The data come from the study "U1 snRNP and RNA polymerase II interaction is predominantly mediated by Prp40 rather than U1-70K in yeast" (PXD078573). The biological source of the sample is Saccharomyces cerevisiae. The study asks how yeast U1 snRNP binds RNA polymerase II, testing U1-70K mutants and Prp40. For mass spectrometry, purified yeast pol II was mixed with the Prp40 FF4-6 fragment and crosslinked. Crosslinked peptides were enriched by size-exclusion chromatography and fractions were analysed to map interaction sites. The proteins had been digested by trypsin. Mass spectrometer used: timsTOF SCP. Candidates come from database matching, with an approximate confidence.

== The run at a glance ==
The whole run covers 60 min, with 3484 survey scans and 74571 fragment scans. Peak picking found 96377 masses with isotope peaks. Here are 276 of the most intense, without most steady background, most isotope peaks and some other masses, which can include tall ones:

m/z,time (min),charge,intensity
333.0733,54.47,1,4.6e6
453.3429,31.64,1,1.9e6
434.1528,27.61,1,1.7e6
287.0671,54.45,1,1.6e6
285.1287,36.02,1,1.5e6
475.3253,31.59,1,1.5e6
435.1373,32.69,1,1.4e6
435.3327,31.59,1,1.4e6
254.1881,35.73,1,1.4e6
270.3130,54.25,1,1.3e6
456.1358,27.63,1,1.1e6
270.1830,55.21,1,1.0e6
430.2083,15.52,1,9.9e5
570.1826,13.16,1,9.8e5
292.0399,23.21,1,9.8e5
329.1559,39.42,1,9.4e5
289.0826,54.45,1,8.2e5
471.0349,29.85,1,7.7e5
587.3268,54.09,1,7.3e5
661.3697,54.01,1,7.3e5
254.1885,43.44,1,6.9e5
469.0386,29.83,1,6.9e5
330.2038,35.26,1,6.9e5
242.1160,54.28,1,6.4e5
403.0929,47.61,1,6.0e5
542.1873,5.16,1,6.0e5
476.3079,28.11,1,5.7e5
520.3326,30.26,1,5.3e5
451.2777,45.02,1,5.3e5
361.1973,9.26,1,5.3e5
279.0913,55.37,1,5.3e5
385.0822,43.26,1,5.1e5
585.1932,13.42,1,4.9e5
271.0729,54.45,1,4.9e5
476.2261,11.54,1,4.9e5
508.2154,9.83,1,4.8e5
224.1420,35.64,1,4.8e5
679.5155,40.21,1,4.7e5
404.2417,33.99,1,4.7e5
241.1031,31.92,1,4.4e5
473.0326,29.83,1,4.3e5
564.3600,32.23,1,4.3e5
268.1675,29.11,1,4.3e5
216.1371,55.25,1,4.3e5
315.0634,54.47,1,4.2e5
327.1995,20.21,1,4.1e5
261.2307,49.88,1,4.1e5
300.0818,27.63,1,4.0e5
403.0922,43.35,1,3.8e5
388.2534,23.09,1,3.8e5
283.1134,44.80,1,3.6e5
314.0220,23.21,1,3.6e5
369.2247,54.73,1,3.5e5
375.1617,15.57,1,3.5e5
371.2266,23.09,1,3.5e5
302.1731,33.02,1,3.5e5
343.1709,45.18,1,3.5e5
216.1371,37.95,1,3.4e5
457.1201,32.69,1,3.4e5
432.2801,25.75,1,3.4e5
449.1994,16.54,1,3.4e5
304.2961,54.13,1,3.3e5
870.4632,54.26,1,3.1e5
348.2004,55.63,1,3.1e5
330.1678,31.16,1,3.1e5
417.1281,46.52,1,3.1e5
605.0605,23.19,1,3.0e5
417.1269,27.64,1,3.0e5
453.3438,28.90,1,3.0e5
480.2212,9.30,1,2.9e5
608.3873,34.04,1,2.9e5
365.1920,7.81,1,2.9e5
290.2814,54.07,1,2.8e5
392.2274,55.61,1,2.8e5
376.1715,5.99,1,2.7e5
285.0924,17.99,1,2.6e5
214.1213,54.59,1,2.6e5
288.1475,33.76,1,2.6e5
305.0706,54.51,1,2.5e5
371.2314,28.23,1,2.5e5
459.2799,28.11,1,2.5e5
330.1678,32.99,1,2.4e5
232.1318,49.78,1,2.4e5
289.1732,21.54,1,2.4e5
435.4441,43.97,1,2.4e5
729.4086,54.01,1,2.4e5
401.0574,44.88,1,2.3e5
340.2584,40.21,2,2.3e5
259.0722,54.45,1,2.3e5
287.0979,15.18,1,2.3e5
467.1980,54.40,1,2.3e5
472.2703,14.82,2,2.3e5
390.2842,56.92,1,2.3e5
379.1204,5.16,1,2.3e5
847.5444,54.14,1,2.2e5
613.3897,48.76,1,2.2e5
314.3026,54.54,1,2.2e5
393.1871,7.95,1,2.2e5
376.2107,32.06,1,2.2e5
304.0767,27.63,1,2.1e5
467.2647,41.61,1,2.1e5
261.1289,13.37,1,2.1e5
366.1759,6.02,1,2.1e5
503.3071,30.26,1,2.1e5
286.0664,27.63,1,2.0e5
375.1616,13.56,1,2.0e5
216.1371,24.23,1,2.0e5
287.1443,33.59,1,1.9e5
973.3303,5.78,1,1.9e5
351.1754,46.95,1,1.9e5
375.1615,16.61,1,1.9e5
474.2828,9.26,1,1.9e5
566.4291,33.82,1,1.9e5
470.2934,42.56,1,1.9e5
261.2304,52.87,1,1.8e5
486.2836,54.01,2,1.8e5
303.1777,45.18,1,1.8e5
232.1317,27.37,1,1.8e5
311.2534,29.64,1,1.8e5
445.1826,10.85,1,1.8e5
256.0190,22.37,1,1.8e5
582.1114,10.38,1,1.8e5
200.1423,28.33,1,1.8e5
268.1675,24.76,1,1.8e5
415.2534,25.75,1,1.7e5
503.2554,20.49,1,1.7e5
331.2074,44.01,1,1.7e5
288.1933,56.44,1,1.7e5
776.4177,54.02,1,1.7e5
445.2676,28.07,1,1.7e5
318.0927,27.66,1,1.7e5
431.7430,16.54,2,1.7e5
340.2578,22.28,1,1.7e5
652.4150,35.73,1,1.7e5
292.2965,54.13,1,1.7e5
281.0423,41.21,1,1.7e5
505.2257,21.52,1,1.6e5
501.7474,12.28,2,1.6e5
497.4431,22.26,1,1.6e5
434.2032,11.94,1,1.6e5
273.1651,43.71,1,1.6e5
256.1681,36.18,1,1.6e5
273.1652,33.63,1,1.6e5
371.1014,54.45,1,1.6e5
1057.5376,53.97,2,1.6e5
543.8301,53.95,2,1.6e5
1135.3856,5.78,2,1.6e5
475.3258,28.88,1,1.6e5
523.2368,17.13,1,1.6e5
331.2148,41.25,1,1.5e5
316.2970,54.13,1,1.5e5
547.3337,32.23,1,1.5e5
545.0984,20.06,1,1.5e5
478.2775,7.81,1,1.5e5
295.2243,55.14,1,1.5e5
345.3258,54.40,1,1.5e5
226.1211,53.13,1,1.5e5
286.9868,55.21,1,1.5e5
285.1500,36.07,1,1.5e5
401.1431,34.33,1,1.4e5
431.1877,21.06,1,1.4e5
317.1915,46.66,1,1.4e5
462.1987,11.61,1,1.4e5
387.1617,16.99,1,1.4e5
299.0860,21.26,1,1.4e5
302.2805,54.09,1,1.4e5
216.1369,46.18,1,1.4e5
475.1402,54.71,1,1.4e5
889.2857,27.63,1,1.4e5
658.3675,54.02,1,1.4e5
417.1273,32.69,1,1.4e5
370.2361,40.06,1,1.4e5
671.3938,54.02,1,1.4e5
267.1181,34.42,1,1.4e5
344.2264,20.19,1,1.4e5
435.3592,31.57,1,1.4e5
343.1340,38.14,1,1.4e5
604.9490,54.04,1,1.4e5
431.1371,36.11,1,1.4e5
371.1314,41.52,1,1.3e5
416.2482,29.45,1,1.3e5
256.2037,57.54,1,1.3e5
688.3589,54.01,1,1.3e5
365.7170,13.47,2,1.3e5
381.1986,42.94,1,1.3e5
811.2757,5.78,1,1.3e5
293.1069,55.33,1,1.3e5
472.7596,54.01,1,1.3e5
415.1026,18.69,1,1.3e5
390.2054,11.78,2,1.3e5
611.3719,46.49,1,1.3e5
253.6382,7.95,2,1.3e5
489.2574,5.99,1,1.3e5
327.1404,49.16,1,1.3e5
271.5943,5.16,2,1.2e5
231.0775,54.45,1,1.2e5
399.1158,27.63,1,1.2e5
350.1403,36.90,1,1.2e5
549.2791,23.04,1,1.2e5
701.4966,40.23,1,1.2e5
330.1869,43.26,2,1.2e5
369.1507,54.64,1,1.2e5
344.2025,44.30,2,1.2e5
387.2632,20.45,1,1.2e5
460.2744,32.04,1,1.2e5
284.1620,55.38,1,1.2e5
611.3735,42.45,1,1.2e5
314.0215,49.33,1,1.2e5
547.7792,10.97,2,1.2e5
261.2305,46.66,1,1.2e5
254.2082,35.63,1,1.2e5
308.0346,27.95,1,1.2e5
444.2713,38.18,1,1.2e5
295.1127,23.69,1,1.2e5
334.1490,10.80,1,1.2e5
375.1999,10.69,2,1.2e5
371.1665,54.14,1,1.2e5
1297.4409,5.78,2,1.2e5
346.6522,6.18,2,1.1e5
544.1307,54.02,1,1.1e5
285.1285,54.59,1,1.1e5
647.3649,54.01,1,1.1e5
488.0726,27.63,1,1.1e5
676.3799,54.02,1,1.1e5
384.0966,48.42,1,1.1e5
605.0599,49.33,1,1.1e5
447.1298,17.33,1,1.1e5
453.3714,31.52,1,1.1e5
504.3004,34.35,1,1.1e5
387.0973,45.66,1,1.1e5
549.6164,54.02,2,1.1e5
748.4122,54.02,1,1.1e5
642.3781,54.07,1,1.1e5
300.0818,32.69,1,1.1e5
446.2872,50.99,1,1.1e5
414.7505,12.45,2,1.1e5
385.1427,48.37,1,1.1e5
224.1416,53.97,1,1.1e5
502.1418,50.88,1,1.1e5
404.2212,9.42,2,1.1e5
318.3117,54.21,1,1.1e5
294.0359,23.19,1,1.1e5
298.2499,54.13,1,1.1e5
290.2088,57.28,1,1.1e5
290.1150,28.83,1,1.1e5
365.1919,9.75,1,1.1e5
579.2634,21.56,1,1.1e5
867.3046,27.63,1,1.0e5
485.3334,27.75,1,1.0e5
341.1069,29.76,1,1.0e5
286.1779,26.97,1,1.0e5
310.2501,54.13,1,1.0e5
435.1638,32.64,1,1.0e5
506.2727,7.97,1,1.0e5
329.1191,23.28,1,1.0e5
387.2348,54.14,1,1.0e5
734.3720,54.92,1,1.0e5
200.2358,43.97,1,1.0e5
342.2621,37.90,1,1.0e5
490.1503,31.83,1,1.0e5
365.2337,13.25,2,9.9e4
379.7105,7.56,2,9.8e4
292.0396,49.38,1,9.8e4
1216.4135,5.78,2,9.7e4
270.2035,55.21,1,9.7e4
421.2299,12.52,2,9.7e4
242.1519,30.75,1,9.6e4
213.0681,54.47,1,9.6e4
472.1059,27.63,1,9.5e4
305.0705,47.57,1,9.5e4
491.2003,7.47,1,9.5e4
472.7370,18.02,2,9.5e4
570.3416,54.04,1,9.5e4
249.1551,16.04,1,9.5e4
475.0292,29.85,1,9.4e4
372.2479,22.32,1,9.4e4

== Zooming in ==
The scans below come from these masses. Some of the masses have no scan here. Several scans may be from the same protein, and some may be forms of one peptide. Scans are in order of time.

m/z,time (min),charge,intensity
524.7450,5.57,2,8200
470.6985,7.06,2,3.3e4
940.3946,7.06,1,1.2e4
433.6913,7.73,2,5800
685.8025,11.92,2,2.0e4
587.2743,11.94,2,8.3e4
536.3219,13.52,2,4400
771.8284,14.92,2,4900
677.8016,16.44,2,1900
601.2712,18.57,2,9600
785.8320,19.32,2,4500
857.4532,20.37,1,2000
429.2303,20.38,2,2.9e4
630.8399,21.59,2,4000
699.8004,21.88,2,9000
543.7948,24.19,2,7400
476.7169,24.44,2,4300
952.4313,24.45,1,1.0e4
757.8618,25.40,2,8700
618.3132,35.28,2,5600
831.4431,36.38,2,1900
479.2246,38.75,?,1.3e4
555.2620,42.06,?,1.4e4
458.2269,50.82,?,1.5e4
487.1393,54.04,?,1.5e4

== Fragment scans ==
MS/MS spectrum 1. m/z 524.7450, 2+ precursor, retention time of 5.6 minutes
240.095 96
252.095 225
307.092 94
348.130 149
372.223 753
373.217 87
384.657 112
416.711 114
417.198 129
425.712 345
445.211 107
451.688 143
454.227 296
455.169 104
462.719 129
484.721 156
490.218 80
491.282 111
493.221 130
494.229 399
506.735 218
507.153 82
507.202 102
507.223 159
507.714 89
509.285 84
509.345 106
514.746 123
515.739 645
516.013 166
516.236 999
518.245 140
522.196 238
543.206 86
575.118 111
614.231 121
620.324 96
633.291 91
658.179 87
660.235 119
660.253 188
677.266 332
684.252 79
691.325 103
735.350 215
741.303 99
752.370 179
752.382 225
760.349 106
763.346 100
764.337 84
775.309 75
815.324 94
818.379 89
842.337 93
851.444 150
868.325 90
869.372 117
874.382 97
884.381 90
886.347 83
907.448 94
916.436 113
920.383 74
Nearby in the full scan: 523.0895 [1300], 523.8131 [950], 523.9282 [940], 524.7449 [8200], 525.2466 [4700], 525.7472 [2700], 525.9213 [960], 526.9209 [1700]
Assignment: [Formyl]-NGPNEHPGAK (0.35); else none of these (0.65)
From: DNA-directed RNA polymerase II subunit RPB1 (RPO21, P04050), if the peptide is right
Fragment ions: y(4) (372.223); y(9)-NH3(2+) (445.211); b(9)(2+) (451.688); y(5) (509.285); parent-H2O(2+) (515.739); parent-NH3(2+) (516.236); b(5)-H2O (522.196); y(6)-H2O (620.324); b(6)-NH3 (660.235); b(6) (677.266); y(7)-NH3 (735.350); y(7) (752.370); b(9)-H2O (884.381)

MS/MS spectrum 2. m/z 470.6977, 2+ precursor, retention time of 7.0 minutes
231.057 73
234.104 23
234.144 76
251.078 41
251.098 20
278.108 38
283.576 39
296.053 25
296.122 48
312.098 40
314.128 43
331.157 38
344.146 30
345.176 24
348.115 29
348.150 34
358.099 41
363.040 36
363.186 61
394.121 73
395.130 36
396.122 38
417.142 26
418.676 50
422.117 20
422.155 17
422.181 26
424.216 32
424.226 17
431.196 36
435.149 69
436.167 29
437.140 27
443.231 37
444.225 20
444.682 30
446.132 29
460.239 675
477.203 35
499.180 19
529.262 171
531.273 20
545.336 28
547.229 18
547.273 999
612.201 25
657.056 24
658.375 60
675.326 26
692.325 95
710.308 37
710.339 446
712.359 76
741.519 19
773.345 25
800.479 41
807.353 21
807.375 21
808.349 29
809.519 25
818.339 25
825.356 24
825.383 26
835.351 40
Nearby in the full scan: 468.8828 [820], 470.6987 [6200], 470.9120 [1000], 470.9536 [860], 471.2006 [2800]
Assignment: DDYSPESK (0.99)
From: DNA-directed RNA polymerase II subunit RPB1 (RPO21, P04050)
Fragment ions: b(2) (231.057); y(2) (234.144); y(3)-H2O (345.176); y(3) (363.186); b(3) (394.121); y(4) (460.239); y(5)-H2O (529.262); y(5) (547.273); y(6)-H2O (692.325); y(6) (710.339); y(7)-H2O (807.353); y(7) (825.356)

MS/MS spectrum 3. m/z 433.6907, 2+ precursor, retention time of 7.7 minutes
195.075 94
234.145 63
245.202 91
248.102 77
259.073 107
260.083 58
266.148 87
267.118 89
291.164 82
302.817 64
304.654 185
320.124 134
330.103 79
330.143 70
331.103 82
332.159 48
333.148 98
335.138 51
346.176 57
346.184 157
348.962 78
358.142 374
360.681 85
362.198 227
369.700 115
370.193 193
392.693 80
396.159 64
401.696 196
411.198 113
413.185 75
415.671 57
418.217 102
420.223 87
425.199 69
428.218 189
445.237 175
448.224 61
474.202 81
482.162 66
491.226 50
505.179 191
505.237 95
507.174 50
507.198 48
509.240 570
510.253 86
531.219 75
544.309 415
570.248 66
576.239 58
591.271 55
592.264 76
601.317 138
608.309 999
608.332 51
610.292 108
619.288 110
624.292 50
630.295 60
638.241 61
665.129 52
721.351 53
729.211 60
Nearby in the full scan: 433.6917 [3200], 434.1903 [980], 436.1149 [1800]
Assignment: [Gln->pyro-Glu]-QM[Oxidation]VM[Oxidation]AGSK (0.95)
From: DNA-directed RNA polymerase II subunit RPB1 (RPO21, P04050)
Fragment ions: b(2)-CH4SO (195.075); y(2) (234.145); b(2) (259.073); y(3) (291.164); y(6)(2+) (304.654); a(3) (330.143); b(3) (358.142); y(4) (362.198); y(5)-CH4SO (445.237); y(5)-H2O (491.226); b(4) (505.179); y(5) (509.240); y(6)-CH4SO (544.309); y(6)-NH3 (591.271); y(6) (608.309)

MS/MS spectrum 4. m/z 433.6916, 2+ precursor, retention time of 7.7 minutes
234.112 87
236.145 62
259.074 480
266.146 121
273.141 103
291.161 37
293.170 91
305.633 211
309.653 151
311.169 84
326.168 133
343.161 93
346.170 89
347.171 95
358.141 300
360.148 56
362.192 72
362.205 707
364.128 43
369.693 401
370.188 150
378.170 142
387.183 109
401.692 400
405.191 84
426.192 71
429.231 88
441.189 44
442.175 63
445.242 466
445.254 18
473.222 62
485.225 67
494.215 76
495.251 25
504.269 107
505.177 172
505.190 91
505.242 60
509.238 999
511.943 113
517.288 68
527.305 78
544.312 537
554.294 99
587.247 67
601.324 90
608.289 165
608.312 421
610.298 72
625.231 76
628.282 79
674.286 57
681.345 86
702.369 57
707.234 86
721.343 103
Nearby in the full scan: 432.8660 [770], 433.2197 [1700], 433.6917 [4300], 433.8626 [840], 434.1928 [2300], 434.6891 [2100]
Same precursor as scan 3 and at about the same time. Recurring here: that scan's b(2), b(3), b(4), y(3), y(4), y(5) and y(6).
Assignment: [Gln->pyro-Glu]-QM[Oxidation]VM[Oxidation]AGSK (0.98)
From: DNA-directed RNA polymerase II subunit RPB1 (RPO21, P04050)
Fragment ions: b(2) (259.074); y(3) (291.161); b(3) (358.141); y(4) (362.205); y(7)(2+) (378.170); parent-CH4SO(2+) (401.692); y(5)-CH4SO (445.242); b(4) (505.177); y(5) (509.238); y(6) (608.312)

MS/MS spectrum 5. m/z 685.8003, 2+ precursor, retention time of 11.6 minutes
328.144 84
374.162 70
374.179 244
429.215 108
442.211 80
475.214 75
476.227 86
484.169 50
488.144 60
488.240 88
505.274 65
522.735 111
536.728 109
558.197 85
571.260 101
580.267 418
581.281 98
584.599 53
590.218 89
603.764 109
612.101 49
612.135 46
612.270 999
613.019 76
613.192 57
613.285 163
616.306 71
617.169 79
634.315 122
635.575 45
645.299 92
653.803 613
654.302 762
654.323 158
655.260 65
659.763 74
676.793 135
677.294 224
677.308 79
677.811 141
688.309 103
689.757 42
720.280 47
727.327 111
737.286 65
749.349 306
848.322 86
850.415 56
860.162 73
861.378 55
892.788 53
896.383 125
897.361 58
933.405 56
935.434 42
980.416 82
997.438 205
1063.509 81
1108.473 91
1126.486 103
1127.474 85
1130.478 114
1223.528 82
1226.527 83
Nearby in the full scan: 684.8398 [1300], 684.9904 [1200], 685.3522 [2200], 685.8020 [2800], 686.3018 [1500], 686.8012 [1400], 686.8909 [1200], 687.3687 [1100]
Assignment: FPETM[Oxidation]DETQTR (0.99)
From: DNA-directed RNA polymerase II subunit RPB1 (RPO21, P04050)
Fragment ions: b(3) (374.179); b(4) (475.214); y(4)-NH3 (488.240); y(4) (505.274); y(10)-CH4SO(2+) (580.267); int PETM[Oxidation]D (590.218); y(10)-NH3(2+) (603.764); y(10)(2+) (612.270); y(5)-H2O (616.306); y(5) (634.315); parent-CH4SO(2+) (653.803); parent-CH4SO(2+) iso1 (654.302); parent-H2O(2+) (676.793); parent-NH3(2+) (677.294); b(6) (737.286); y(6) (749.349); b(7)-H2O (848.322); y(7) (896.383); y(8)-NH3 (980.416); y(8) (997.438); y(9)-H2O (1108.473); y(9) (1126.486); y(10) (1223.528)

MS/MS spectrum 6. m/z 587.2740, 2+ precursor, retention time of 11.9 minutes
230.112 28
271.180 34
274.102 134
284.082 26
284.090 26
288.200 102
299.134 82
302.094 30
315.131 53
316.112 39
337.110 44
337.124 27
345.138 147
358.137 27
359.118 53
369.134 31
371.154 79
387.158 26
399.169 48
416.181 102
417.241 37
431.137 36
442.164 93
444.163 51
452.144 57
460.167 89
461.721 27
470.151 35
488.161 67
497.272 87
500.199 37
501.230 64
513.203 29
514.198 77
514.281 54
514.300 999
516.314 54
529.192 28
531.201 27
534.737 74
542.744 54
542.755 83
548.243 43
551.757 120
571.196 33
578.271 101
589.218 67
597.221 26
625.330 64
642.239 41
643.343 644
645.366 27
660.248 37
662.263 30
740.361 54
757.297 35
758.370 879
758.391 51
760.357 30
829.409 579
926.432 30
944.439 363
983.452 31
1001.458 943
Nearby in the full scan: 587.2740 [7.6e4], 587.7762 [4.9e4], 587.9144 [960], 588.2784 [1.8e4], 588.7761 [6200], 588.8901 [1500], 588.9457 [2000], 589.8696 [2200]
Assignment: ATGDADEPELR (0.99)
From: DNA-directed RNA polymerase II subunit RPB1 (RPO21, P04050)
Fragment ions: b(3) (230.112); y(2)-NH3 (271.180); int TGD (274.102); y(2) (288.200); int ADE (316.112); b(4) (345.138); int GDAD (359.118); b(5) (416.181); y(3) (417.241); y(4)-NH3 (497.272); y(9)(2+) (501.230); b(6)-H2O (513.203); y(4) (514.300); b(6) (531.201); y(10)-H2O(2+) (542.744); y(10)(2+) (551.757); parent-H2O(2+) (578.271); y(5)-H2O (625.330); b(7)-H2O (642.239); y(5) (643.343); b(7) (660.248); y(6)-H2O (740.361); b(8) (757.297); y(6) (758.370); y(7) (829.409); y(8)-H2O (926.432); y(8) (944.439); y(9)-H2O (983.452); y(9) (1001.458)

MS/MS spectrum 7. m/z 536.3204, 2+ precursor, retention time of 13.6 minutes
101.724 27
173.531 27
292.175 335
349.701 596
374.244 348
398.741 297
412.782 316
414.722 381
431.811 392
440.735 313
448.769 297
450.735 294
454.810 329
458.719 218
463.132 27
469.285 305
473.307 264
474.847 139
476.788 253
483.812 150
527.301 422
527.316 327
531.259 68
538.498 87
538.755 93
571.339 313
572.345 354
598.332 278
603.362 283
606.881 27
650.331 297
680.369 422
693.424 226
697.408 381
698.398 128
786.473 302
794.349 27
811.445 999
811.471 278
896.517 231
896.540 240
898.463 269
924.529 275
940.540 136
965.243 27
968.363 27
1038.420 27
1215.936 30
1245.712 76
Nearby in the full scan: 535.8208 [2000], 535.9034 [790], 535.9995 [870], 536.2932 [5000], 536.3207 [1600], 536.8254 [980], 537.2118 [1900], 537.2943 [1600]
Assignment: AGRLAEVNLK isolated at M+1 (0.99)
From: DNA-directed RNA polymerase II subunit RPB1 (RPO21, P04050)
Fragment ions: y(3) (374.244); b(5) (469.285); y(4) (473.307); parent-NH3(2+) (527.301); b(6) (598.332); b(7)-NH3 (680.369); b(7) (697.408); y(7) (786.473); b(8) (811.445); b(9) (924.529)

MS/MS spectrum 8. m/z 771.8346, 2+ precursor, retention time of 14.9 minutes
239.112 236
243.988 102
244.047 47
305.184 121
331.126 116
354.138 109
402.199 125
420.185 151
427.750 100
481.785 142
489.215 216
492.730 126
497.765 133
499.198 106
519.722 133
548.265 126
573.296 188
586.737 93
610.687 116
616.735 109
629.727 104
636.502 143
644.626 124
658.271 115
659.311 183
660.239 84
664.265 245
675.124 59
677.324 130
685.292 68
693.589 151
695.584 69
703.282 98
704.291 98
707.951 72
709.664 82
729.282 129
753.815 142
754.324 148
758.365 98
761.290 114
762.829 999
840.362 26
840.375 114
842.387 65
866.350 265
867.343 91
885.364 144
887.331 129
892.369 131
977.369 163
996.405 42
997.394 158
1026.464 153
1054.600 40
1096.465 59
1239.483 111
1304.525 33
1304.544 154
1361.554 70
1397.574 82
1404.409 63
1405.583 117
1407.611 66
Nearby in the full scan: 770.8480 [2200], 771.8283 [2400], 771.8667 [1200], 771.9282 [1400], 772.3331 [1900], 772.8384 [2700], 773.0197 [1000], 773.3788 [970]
Assignment: HTDYWYEQDSAK (0.99)
From: DNA-directed RNA polymerase II subunit RPB3 (RPB3, P16370)
Fragment ions: b(2) (239.112); y(3) (305.184); int QDS (331.126); b(3) (354.138); y(4)-H2O (402.199); b(4)-H2O (499.198); y(5) (548.265); y(9)-NH3(2+) (586.737); y(6)-H2O (659.311); b(5) (703.282); parent-H2O(2+) (762.829); y(7) (840.375); b(6) (866.350); b(7)-H2O (977.369); y(8) (1026.464); y(10) (1304.544); y(11) (1405.583)

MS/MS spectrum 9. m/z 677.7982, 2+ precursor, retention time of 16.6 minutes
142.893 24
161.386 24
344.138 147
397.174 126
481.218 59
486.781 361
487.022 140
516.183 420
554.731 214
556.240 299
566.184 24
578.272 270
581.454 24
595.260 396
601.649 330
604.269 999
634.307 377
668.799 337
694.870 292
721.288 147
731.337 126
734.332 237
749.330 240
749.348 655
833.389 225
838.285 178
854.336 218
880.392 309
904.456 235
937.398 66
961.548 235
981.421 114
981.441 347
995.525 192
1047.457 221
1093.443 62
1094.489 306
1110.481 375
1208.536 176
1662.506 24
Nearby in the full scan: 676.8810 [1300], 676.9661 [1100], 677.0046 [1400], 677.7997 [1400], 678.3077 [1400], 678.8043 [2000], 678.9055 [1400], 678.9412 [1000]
Compared with scan 5, this peptide measures about 16.00 Da lighter. The peaks in common include that scan's y(6). Moved by the same mass, divided by the ion's charge: scan 5's b(6) to 721.288, y(7) to 880.392, y(8) to 981.421, y(9) to 1110.481, y(10)(2+) to 604.269.
Assignment: FPETMDETQTR (0.99)
From: DNA-directed RNA polymerase II subunit RPB1 (RPO21, P04050)
Fragment ions: y(10)-H2O(2+) (595.260); y(10)(2+) (604.269); parent-H2O(2+) (668.799); b(6) (721.288); y(6)-H2O (731.337); y(6) (749.348); y(7) (880.392); y(8) (981.421); y(9)-NH3 (1093.443); y(9) (1110.481)

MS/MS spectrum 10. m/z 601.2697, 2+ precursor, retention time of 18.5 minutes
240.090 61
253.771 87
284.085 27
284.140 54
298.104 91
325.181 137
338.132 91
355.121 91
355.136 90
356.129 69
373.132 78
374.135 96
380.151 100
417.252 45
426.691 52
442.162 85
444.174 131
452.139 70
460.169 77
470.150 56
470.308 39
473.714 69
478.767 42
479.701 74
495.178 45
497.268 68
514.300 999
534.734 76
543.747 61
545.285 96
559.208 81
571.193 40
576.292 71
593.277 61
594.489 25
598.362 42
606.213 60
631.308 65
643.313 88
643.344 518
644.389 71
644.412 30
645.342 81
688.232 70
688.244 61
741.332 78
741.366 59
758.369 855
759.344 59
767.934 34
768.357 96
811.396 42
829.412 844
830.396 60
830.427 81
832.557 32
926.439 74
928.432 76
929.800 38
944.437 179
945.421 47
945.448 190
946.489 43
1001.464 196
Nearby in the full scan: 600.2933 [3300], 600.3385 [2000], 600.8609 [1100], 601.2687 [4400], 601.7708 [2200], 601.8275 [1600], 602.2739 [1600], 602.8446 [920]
Against scan 6, the neutral mass is about 27.99 Da heavier. Shared peaks include that scan's y(3), y(4), y(5), y(6), y(7), y(8) and y(9). Moved by the same mass: that scan's b(4) to 373.132, b(5) to 444.174, b(7) to 688.244.
Assignment: [Formyl]-ATGDADEPELR (0.90)
From: DNA-directed RNA polymerase II subunit RPB1 (RPO21, P04050)
Fragment ions: b(4)-H2O (355.121); b(4) (373.132); y(3) (417.252); b(5) (444.174); y(4)-NH3 (497.268); y(4) (514.300); b(6) (559.208); y(5) (643.344); b(7) (688.244); y(6)-NH3 (741.332); y(6) (758.369); y(7)-H2O (811.396); y(7) (829.412); y(8)-H2O (926.439); y(8) (944.437); y(8) iso1 (945.448); y(9) (1001.464)

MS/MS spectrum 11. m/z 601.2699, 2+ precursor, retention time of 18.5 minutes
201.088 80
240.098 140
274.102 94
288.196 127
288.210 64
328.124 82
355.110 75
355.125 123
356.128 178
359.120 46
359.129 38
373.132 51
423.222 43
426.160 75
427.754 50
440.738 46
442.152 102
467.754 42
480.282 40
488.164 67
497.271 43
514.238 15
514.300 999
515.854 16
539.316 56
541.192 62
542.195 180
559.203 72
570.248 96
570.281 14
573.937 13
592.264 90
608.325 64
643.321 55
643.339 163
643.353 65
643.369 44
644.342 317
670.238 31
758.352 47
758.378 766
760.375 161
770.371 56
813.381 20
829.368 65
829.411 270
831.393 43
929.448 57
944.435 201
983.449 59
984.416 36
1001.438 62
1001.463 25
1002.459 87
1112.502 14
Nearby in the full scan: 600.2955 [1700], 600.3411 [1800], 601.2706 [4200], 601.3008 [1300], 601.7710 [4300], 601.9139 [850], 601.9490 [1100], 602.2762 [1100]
Same precursor as scan 10 and at about the same time. Recurring here: that scan's b(4), b(6), y(4), y(5), y(6), y(7), y(8) and y(9).
Assignment: [Formyl]-ATGDADEPELR (0.85); else none of these (0.15)
From: DNA-directed RNA polymerase II subunit RPB1 (RPO21, P04050)
Fragment ions: b(2) (201.088); b(3)-H2O (240.098); int TGD (274.102); b(4)-H2O (355.125); int GDAD (359.120); b(4) (373.132); b(5)-H2O (426.160); y(4)-NH3 (497.271); y(4) (514.300); b(6)-H2O (541.192); b(6) (559.203); parent-H2O(2+) (592.264); y(5) (643.339); b(7)-H2O (670.238); y(6) (758.378); y(7) (829.411); y(8) (944.435); y(9)-H2O (983.449); y(9)-NH3 (984.416); y(9) (1001.463)

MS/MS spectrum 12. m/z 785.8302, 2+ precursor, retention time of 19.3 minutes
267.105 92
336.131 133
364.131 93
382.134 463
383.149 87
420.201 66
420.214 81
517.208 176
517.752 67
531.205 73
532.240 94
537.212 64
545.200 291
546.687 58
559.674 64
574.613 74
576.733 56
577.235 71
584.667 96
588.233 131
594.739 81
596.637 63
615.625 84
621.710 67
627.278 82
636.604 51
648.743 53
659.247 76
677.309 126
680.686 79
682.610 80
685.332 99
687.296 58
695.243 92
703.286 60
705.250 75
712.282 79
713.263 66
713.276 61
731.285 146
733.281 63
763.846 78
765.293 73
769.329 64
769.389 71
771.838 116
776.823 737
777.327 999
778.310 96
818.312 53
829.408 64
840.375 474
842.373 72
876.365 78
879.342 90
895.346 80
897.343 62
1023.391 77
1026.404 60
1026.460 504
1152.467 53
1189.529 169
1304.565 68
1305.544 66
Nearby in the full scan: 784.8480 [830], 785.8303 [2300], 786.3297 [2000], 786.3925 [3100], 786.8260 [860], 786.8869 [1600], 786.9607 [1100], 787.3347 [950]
Relative to scan 8, this peptide measures about 27.99 Da heavier. Shared peaks include scan 8's y(7), y(8) and y(10). Moved by the same mass: that scan's b(2) to 267.105, b(3) to 382.134, b(5) to 731.285.
Assignment: [Formyl]-HTDYWYEQDSAK (0.90)
From: DNA-directed RNA polymerase II subunit RPB3 (RPB3, P16370)
Fragment ions: b(2) (267.105); b(3)-H2O (364.131); b(3) (382.134); y(4) (420.214); a(4) (517.208); b(4) (545.200); y(6) (677.309); y(11)(2+) (703.286); b(5)-H2O (713.263); b(5) (731.285); parent-H2O(2+) (776.823); parent-NH3(2+) (777.327); y(7) (840.375); b(7) (1023.391); y(8) (1026.460); y(9) (1189.529); y(10) (1304.565)

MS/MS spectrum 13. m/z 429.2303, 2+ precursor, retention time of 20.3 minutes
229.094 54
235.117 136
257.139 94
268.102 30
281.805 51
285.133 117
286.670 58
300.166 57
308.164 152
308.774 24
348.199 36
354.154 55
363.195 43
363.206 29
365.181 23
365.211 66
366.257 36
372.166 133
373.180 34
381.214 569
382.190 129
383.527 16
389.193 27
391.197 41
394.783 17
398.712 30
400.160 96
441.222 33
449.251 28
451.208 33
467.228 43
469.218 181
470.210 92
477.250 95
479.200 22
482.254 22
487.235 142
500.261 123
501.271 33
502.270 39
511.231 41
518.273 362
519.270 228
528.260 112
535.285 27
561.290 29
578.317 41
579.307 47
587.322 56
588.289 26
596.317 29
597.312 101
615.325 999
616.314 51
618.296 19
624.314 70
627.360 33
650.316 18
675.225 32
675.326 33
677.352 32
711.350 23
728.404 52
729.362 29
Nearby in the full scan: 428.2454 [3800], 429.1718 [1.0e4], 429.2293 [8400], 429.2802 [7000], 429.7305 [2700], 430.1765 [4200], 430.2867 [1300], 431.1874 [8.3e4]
Assignment: [Formyl]-TLPHFSK (0.90)
From: DNA-directed RNA polymerase II subunit RPB1 (RPO21, P04050)
Fragment ions: int PH (235.117); int HF-CO (257.139); int HF (285.133); y(5)(2+) (308.164); int HFS-H2O (354.154); y(3)-H2O (363.206); int HFS (372.166); y(3) (381.214); int PHF (382.190); a(4) (449.251); int PHFS (469.218); b(4) (477.250); y(4)-H2O (500.261); y(4) (518.273); a(5) (596.317); y(5)-H2O (597.312); y(5) (615.325); b(5) (624.314); b(6) (711.350); y(6) (728.404)

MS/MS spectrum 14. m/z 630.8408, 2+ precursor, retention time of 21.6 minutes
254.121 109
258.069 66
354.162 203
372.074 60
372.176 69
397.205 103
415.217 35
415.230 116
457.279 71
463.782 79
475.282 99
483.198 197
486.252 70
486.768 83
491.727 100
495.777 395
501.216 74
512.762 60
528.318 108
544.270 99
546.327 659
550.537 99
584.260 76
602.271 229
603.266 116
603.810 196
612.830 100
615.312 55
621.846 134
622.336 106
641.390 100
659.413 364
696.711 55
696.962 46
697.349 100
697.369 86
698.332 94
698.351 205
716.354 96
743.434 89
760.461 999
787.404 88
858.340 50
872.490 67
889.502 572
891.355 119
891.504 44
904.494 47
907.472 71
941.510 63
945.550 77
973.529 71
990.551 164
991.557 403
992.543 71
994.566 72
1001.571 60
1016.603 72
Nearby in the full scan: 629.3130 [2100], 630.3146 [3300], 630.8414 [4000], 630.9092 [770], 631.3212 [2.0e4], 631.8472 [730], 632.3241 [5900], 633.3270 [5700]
Assignment: [Formyl]-EITETIAEAKK (0.85); else none of these (0.15)
From: DNA-directed RNA polymerase II subunit RPB1 (RPO21, P04050)
Fragment ions: b(3)-H2O (354.162); b(3) (372.176); int ETIA (415.217); y(4)-H2O (457.279); y(4) (475.282); y(9)-H2O(2+) (486.768); y(9)(2+) (495.777); b(4) (501.216); y(5)-H2O (528.318); y(5) (546.327); b(5)-H2O (584.260); b(5) (602.271); parent-NH3(2+) (622.336); y(6)-H2O (641.390); y(6) (659.413); b(6)-H2O (697.349); y(7)-NH3 (743.434); y(7) (760.461); y(8)-NH3 (872.490); y(8) (889.502); y(9)-NH3 (973.529); y(9) (990.551)

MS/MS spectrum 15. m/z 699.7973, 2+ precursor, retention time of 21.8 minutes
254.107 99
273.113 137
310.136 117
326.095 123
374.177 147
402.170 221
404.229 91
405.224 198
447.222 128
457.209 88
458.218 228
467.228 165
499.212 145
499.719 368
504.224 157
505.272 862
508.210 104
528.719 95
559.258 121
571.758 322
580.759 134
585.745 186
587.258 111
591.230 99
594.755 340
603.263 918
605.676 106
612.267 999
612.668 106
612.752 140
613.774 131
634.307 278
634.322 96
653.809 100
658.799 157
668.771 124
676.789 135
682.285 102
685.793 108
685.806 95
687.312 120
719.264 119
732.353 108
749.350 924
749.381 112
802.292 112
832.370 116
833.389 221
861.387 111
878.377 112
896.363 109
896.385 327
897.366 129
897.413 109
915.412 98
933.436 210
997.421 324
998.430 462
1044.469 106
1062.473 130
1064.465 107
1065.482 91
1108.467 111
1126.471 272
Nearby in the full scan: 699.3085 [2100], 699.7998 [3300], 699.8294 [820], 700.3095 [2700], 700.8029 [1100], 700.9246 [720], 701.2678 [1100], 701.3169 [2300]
Relative to scan 5, this peptide measures about 27.99 Da heavier. Shared peaks include scan 5's y(4), y(5), y(6), y(7), y(8), y(9) and y(10)(2+). Shifted by that mass: that scan's b(3) to 402.170.
Assignment: [Formyl]-FPETM[Oxidation]DETQTR (0.90)
From: DNA-directed RNA polymerase II subunit RPB1 (RPO21, P04050)
Fragment ions: a(3) (374.177); b(3) (402.170); y(3) (404.229); y(8)(2+) (499.212); y(4) (505.272); y(10)-H2O(2+) (603.263); y(10)(2+) (612.267); y(5) (634.322); int PETM[Oxidation]DE (719.264); y(6) (749.350); y(7)-H2O (878.377); y(7) (896.385); y(8)-CH4SO (933.436); y(8) (997.421); y(9)-CH4SO (1062.473); y(9)-H2O (1108.467); y(9) (1126.471)

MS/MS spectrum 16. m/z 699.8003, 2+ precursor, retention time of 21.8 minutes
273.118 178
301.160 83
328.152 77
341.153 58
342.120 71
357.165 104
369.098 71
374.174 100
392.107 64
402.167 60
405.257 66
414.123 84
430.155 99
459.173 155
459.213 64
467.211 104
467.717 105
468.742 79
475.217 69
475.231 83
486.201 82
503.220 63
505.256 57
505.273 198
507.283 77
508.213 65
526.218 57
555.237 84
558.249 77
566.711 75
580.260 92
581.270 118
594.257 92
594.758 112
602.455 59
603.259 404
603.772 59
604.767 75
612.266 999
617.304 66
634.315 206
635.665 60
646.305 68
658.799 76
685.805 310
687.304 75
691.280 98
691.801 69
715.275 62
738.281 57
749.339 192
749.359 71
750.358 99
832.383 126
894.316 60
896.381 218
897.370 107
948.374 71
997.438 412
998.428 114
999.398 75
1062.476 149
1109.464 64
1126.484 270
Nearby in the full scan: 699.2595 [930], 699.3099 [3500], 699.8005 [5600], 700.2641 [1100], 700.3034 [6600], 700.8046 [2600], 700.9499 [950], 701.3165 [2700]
The same precursor as scan 15 and at about the same time. The peaks in common include scan 15's b(3), y(4), y(5), y(6), y(7), y(8), y(9) and y(10)(2+).
Assignment: [Formyl]-FPETM[Oxidation]DETQTR (0.85); else none of these (0.15)
From: DNA-directed RNA polymerase II subunit RPB1 (RPO21, P04050)
Fragment ions: int PET (328.152); a(3) (374.174); b(3) (402.167); a(4) (475.217); b(4) (503.220); y(4) (505.273); y(10)-H2O(2+) (603.259); y(10)(2+) (612.266); y(5) (634.315); parent-NH3(2+) (691.280); y(6) (749.339); y(7)-CH4SO (832.383); b(7) (894.316); y(7) (896.381); y(8) (997.438); y(9)-CH4SO (1062.476); y(9)-NH3 (1109.464); y(9) (1126.484)

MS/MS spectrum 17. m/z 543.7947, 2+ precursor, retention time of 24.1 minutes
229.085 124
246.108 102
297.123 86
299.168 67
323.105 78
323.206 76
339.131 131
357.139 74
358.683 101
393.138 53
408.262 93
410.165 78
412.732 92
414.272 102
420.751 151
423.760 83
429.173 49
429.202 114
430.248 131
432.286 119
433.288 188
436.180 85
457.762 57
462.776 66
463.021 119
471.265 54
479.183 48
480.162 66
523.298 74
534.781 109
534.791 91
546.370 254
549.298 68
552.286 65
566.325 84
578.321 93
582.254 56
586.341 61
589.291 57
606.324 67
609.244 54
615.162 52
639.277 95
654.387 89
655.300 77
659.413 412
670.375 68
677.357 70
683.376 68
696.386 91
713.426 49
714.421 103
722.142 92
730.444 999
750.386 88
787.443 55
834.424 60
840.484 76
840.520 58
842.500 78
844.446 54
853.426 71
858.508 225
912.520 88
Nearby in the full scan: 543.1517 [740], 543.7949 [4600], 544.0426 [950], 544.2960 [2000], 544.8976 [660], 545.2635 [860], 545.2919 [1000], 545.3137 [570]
Assignment: [Formyl]-EAQANLLTAK (0.35); else none of these (0.65)
From: DNA-directed RNA polymerase II subunit RPB1 (RPO21, P04050), if the peptide is right
Fragment ions: b(2) (229.085); b(3)-H2O (339.131); b(3) (357.139); b(4)-H2O (410.165); y(4)-H2O (414.272); y(8)-H2O(2+) (420.751); y(4) (432.286); parent-H2O(2+) (534.791); b(6) (655.300); y(6) (659.413); y(7)-NH3 (713.426); y(7) (730.444); b(7)-H2O (750.386); y(8)-H2O (840.484); y(8) (858.508); y(9)-NH3 (912.520)

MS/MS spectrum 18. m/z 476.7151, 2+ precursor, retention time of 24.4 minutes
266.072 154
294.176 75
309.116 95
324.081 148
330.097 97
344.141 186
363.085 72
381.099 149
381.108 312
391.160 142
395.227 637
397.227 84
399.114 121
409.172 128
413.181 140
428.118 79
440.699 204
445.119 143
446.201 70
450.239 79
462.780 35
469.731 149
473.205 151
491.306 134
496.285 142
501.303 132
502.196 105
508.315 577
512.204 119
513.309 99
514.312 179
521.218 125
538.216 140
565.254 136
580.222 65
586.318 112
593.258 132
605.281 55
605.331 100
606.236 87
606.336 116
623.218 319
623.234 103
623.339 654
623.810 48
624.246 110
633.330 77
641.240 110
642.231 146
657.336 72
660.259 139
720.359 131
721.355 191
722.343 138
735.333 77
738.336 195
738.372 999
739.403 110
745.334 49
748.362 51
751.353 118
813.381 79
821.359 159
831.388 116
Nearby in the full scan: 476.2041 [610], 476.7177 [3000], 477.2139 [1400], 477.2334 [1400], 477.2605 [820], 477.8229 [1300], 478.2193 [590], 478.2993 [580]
Assignment: [Formyl]-GEDDLTFK (0.90)
From: DNA-directed RNA polymerase II subunit RPB1 (RPO21, P04050)
Fragment ions: y(2) (294.176); b(3) (330.097); y(3) (395.227); b(4) (445.119); y(4) (508.315); y(5)-H2O (605.331); y(5) (623.339); b(6)-H2O (641.240); y(6)-H2O (720.359); y(6) (738.372)

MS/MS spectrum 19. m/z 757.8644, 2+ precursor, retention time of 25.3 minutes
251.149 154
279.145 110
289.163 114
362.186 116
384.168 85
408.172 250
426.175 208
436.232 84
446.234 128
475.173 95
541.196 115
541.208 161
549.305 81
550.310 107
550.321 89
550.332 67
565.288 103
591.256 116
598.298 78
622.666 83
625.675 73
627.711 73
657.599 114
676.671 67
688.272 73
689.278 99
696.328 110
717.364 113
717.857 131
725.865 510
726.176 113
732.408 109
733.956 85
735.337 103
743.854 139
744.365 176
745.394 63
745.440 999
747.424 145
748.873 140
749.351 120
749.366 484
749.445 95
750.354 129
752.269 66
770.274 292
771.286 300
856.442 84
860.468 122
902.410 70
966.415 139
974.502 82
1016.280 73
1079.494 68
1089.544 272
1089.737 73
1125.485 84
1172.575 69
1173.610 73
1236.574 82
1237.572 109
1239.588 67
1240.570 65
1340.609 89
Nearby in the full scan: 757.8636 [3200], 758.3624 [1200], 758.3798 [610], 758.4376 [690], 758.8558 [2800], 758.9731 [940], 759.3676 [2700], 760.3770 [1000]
Assignment: [Formyl]-HIM[Oxidation]DNDPVLFNR (0.80); else none of these (0.20)
From: DNA-directed RNA polymerase II subunit RPB1 (RPO21, P04050), if the peptide is right
Fragment ions: a(2) (251.149); b(2) (279.145); y(2) (289.163); b(3)-CH4SO (362.186); b(3)-H2O (408.172); b(3) (426.175); y(3) (436.232); b(4) (541.208); y(4) (549.305); b(5)-CH4SO (591.256); parent-CH4SO(2+) (725.865); y(6) (745.440); parent-NH3(2+) (749.351); b(6)-H2O (752.269); b(6) (770.274); y(7) (860.468); b(8)-CH4SO (902.410); b(8) (966.415); y(8) (974.502); b(9) (1079.494); y(9) (1089.544); y(10)-CH4SO (1172.575); y(10) (1236.574); y(10) iso1 (1237.572); b(11) (1340.609)

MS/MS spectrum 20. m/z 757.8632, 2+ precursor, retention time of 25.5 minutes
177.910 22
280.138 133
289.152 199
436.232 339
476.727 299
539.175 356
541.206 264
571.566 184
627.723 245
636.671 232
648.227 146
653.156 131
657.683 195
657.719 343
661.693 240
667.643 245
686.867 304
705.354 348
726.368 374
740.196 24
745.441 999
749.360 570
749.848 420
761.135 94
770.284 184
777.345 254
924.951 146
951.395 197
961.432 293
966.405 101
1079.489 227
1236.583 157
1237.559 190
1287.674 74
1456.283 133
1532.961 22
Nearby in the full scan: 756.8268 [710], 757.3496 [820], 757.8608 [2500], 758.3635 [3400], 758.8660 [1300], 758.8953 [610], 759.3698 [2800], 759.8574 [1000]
Assignment: [Formyl]-HIM[Oxidation]DNDPVLFNR (0.30); else none of these (0.70)
From: DNA-directed RNA polymerase II subunit RPB1 (RPO21, P04050), if the peptide is right
Fragment ions: y(3) (436.232); b(4) (541.206); y(6) (745.441); b(6) (770.284); b(8) (966.405); b(9) (1079.489); y(10) (1236.583)

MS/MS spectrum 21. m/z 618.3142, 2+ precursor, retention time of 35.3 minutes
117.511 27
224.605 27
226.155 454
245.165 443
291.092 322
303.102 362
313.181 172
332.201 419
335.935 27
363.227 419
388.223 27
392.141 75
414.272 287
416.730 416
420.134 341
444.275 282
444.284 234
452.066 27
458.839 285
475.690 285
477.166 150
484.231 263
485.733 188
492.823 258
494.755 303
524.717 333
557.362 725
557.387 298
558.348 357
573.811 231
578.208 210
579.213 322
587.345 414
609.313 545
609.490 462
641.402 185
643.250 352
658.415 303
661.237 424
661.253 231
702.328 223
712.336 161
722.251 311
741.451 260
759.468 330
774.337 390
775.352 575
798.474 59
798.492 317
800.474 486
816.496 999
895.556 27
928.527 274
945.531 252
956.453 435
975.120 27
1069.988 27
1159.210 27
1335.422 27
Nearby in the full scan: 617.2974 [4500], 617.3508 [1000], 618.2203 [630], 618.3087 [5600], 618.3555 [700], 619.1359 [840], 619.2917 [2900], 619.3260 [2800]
Assignment: [Formyl]-FDEGTTLLSPK (0.90)
From: DNA-directed RNA polymerase II subunit RPB1 (RPO21, P04050)
Fragment ions: y(2)-H2O (226.155); b(2) (291.092); y(3)-H2O (313.181); a(3) (392.141); b(3) (420.134); y(4) (444.284); b(4) (477.166); y(5) (557.362); b(5) (578.208); parent-H2O(2+) (609.313); y(6) (658.415); b(6)-H2O (661.253); y(7)-H2O (741.451); y(7) (759.468); b(7)-H2O (774.337); y(8)-H2O (798.474); y(8) (816.496); y(9) (945.531)

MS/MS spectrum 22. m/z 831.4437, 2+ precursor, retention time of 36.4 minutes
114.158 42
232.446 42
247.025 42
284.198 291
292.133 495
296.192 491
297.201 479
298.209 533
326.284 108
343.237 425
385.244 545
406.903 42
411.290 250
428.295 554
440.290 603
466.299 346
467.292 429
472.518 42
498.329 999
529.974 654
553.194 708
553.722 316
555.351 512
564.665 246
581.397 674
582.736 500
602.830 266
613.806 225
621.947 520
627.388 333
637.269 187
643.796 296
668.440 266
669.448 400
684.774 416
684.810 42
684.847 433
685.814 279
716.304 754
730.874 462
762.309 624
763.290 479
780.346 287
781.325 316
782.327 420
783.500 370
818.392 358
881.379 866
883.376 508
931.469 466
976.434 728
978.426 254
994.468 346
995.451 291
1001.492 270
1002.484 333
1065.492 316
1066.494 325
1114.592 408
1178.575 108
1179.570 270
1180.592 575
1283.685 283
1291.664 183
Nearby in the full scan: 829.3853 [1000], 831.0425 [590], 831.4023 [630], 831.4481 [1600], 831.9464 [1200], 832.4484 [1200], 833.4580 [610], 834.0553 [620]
Assignment: VASILLALTQM[Oxidation]DQDK (0.85); else none of these (0.15)
From: DNA-directed RNA polymerase II subunit RPB3 (RPB3, P16370)
Fragment ions: b(5)-H2O (466.299); b(7) (668.440); y(6)-H2O (762.309); y(6)-NH3 (763.290); y(7) (881.379); y(8)-H2O (976.434); y(8) (994.468); y(9)-CH4SO (1001.492); y(9) (1065.492); y(9) iso1 (1066.494); y(10) (1178.575); y(11) (1291.664)

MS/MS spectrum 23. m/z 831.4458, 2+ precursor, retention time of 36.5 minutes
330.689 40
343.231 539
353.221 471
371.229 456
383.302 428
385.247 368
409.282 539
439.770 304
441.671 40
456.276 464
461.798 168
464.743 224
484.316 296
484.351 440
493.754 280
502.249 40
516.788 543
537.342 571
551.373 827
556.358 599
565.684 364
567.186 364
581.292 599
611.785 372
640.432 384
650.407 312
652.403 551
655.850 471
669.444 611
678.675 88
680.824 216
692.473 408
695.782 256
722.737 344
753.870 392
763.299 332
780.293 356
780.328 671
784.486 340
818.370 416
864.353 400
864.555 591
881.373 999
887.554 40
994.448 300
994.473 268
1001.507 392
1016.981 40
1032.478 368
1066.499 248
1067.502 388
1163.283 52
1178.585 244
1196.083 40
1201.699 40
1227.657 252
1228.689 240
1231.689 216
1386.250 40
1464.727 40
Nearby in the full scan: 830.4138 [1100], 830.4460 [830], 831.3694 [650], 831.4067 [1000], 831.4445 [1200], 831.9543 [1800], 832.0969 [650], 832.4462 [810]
Same precursor as scan 22 and at about the same time. The peaks in common include that scan's y(7), y(8) and y(10).
Assignment: VASILLALTQM[Oxidation]DQDK (0.90)
From: DNA-directed RNA polymerase II subunit RPB3 (RPB3, P16370)
Fragment ions: b(4)-H2O (353.221); b(4) (371.229); int ASIL (385.247); b(5) (484.316); y(6)-NH3 (763.299); y(6) (780.328); y(7)-NH3 (864.353); b(9)-H2O (864.555); y(7) (881.373); y(8) (994.448); y(10) (1178.585)

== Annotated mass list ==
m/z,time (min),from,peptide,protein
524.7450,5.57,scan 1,[Formyl]-NGPNEHPGAK (only a guess),"RPO21, if the peptide is right"
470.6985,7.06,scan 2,DDYSPESK,RPO21
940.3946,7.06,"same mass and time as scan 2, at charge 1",DDYSPESK,RPO21
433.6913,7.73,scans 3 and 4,[Gln->pyro-Glu]-QM[Oxidation]VM[Oxidation]AGSK,RPO21
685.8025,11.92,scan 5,FPETM[Oxidation]DETQTR,RPO21
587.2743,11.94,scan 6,ATGDADEPELR,RPO21
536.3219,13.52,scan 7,AGRLAEVNLK isolated at M+1,RPO21
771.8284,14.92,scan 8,HTDYWYEQDSAK,RPB3
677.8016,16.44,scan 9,FPETMDETQTR,RPO21
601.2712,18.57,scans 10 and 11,[Formyl]-ATGDADEPELR,RPO21
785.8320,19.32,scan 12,[Formyl]-HTDYWYEQDSAK,RPB3
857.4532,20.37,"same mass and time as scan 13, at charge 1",[Formyl]-TLPHFSK,RPO21
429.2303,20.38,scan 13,[Formyl]-TLPHFSK,RPO21
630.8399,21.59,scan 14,[Formyl]-EITETIAEAKK,RPO21
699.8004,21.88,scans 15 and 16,[Formyl]-FPETM[Oxidation]DETQTR,RPO21
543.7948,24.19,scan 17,[Formyl]-EAQANLLTAK (only a guess),"RPO21, if the peptide is right"
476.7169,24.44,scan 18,[Formyl]-GEDDLTFK,RPO21
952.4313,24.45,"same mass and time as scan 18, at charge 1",[Formyl]-GEDDLTFK,RPO21
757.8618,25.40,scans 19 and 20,[Formyl]-HIM[Oxidation]DNDPVLFNR (uncertain),"RPO21, if the peptide is right"
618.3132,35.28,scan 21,[Formyl]-FDEGTTLLSPK,RPO21
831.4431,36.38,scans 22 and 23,VASILLALTQM[Oxidation]DQDK,RPB3
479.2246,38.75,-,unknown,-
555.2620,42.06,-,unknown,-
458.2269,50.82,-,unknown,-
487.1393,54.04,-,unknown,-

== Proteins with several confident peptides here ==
- Scans 2, 3, 4, 5, 6, 7, 9, 10, 11, 13, 14, 15, 16, 18 and 21: 9 peptides of DNA-directed RNA polymerase II subunit RPB1 (RPO21, P04050). These scans cover residues 37-47, 190-200, 258-265, 591-601, 678-688, 729-738, 745-752 and 783-797 of its 1733 residues. Scans 1, 17, 19 and 20 may belong here too.
- Scans 8, 12, 22 and 23: 2 peptides of DNA-directed RNA polymerase II subunit RPB3 (RPB3, P16370). These scans cover residues 188-199 and 255-269 of its 318 residues.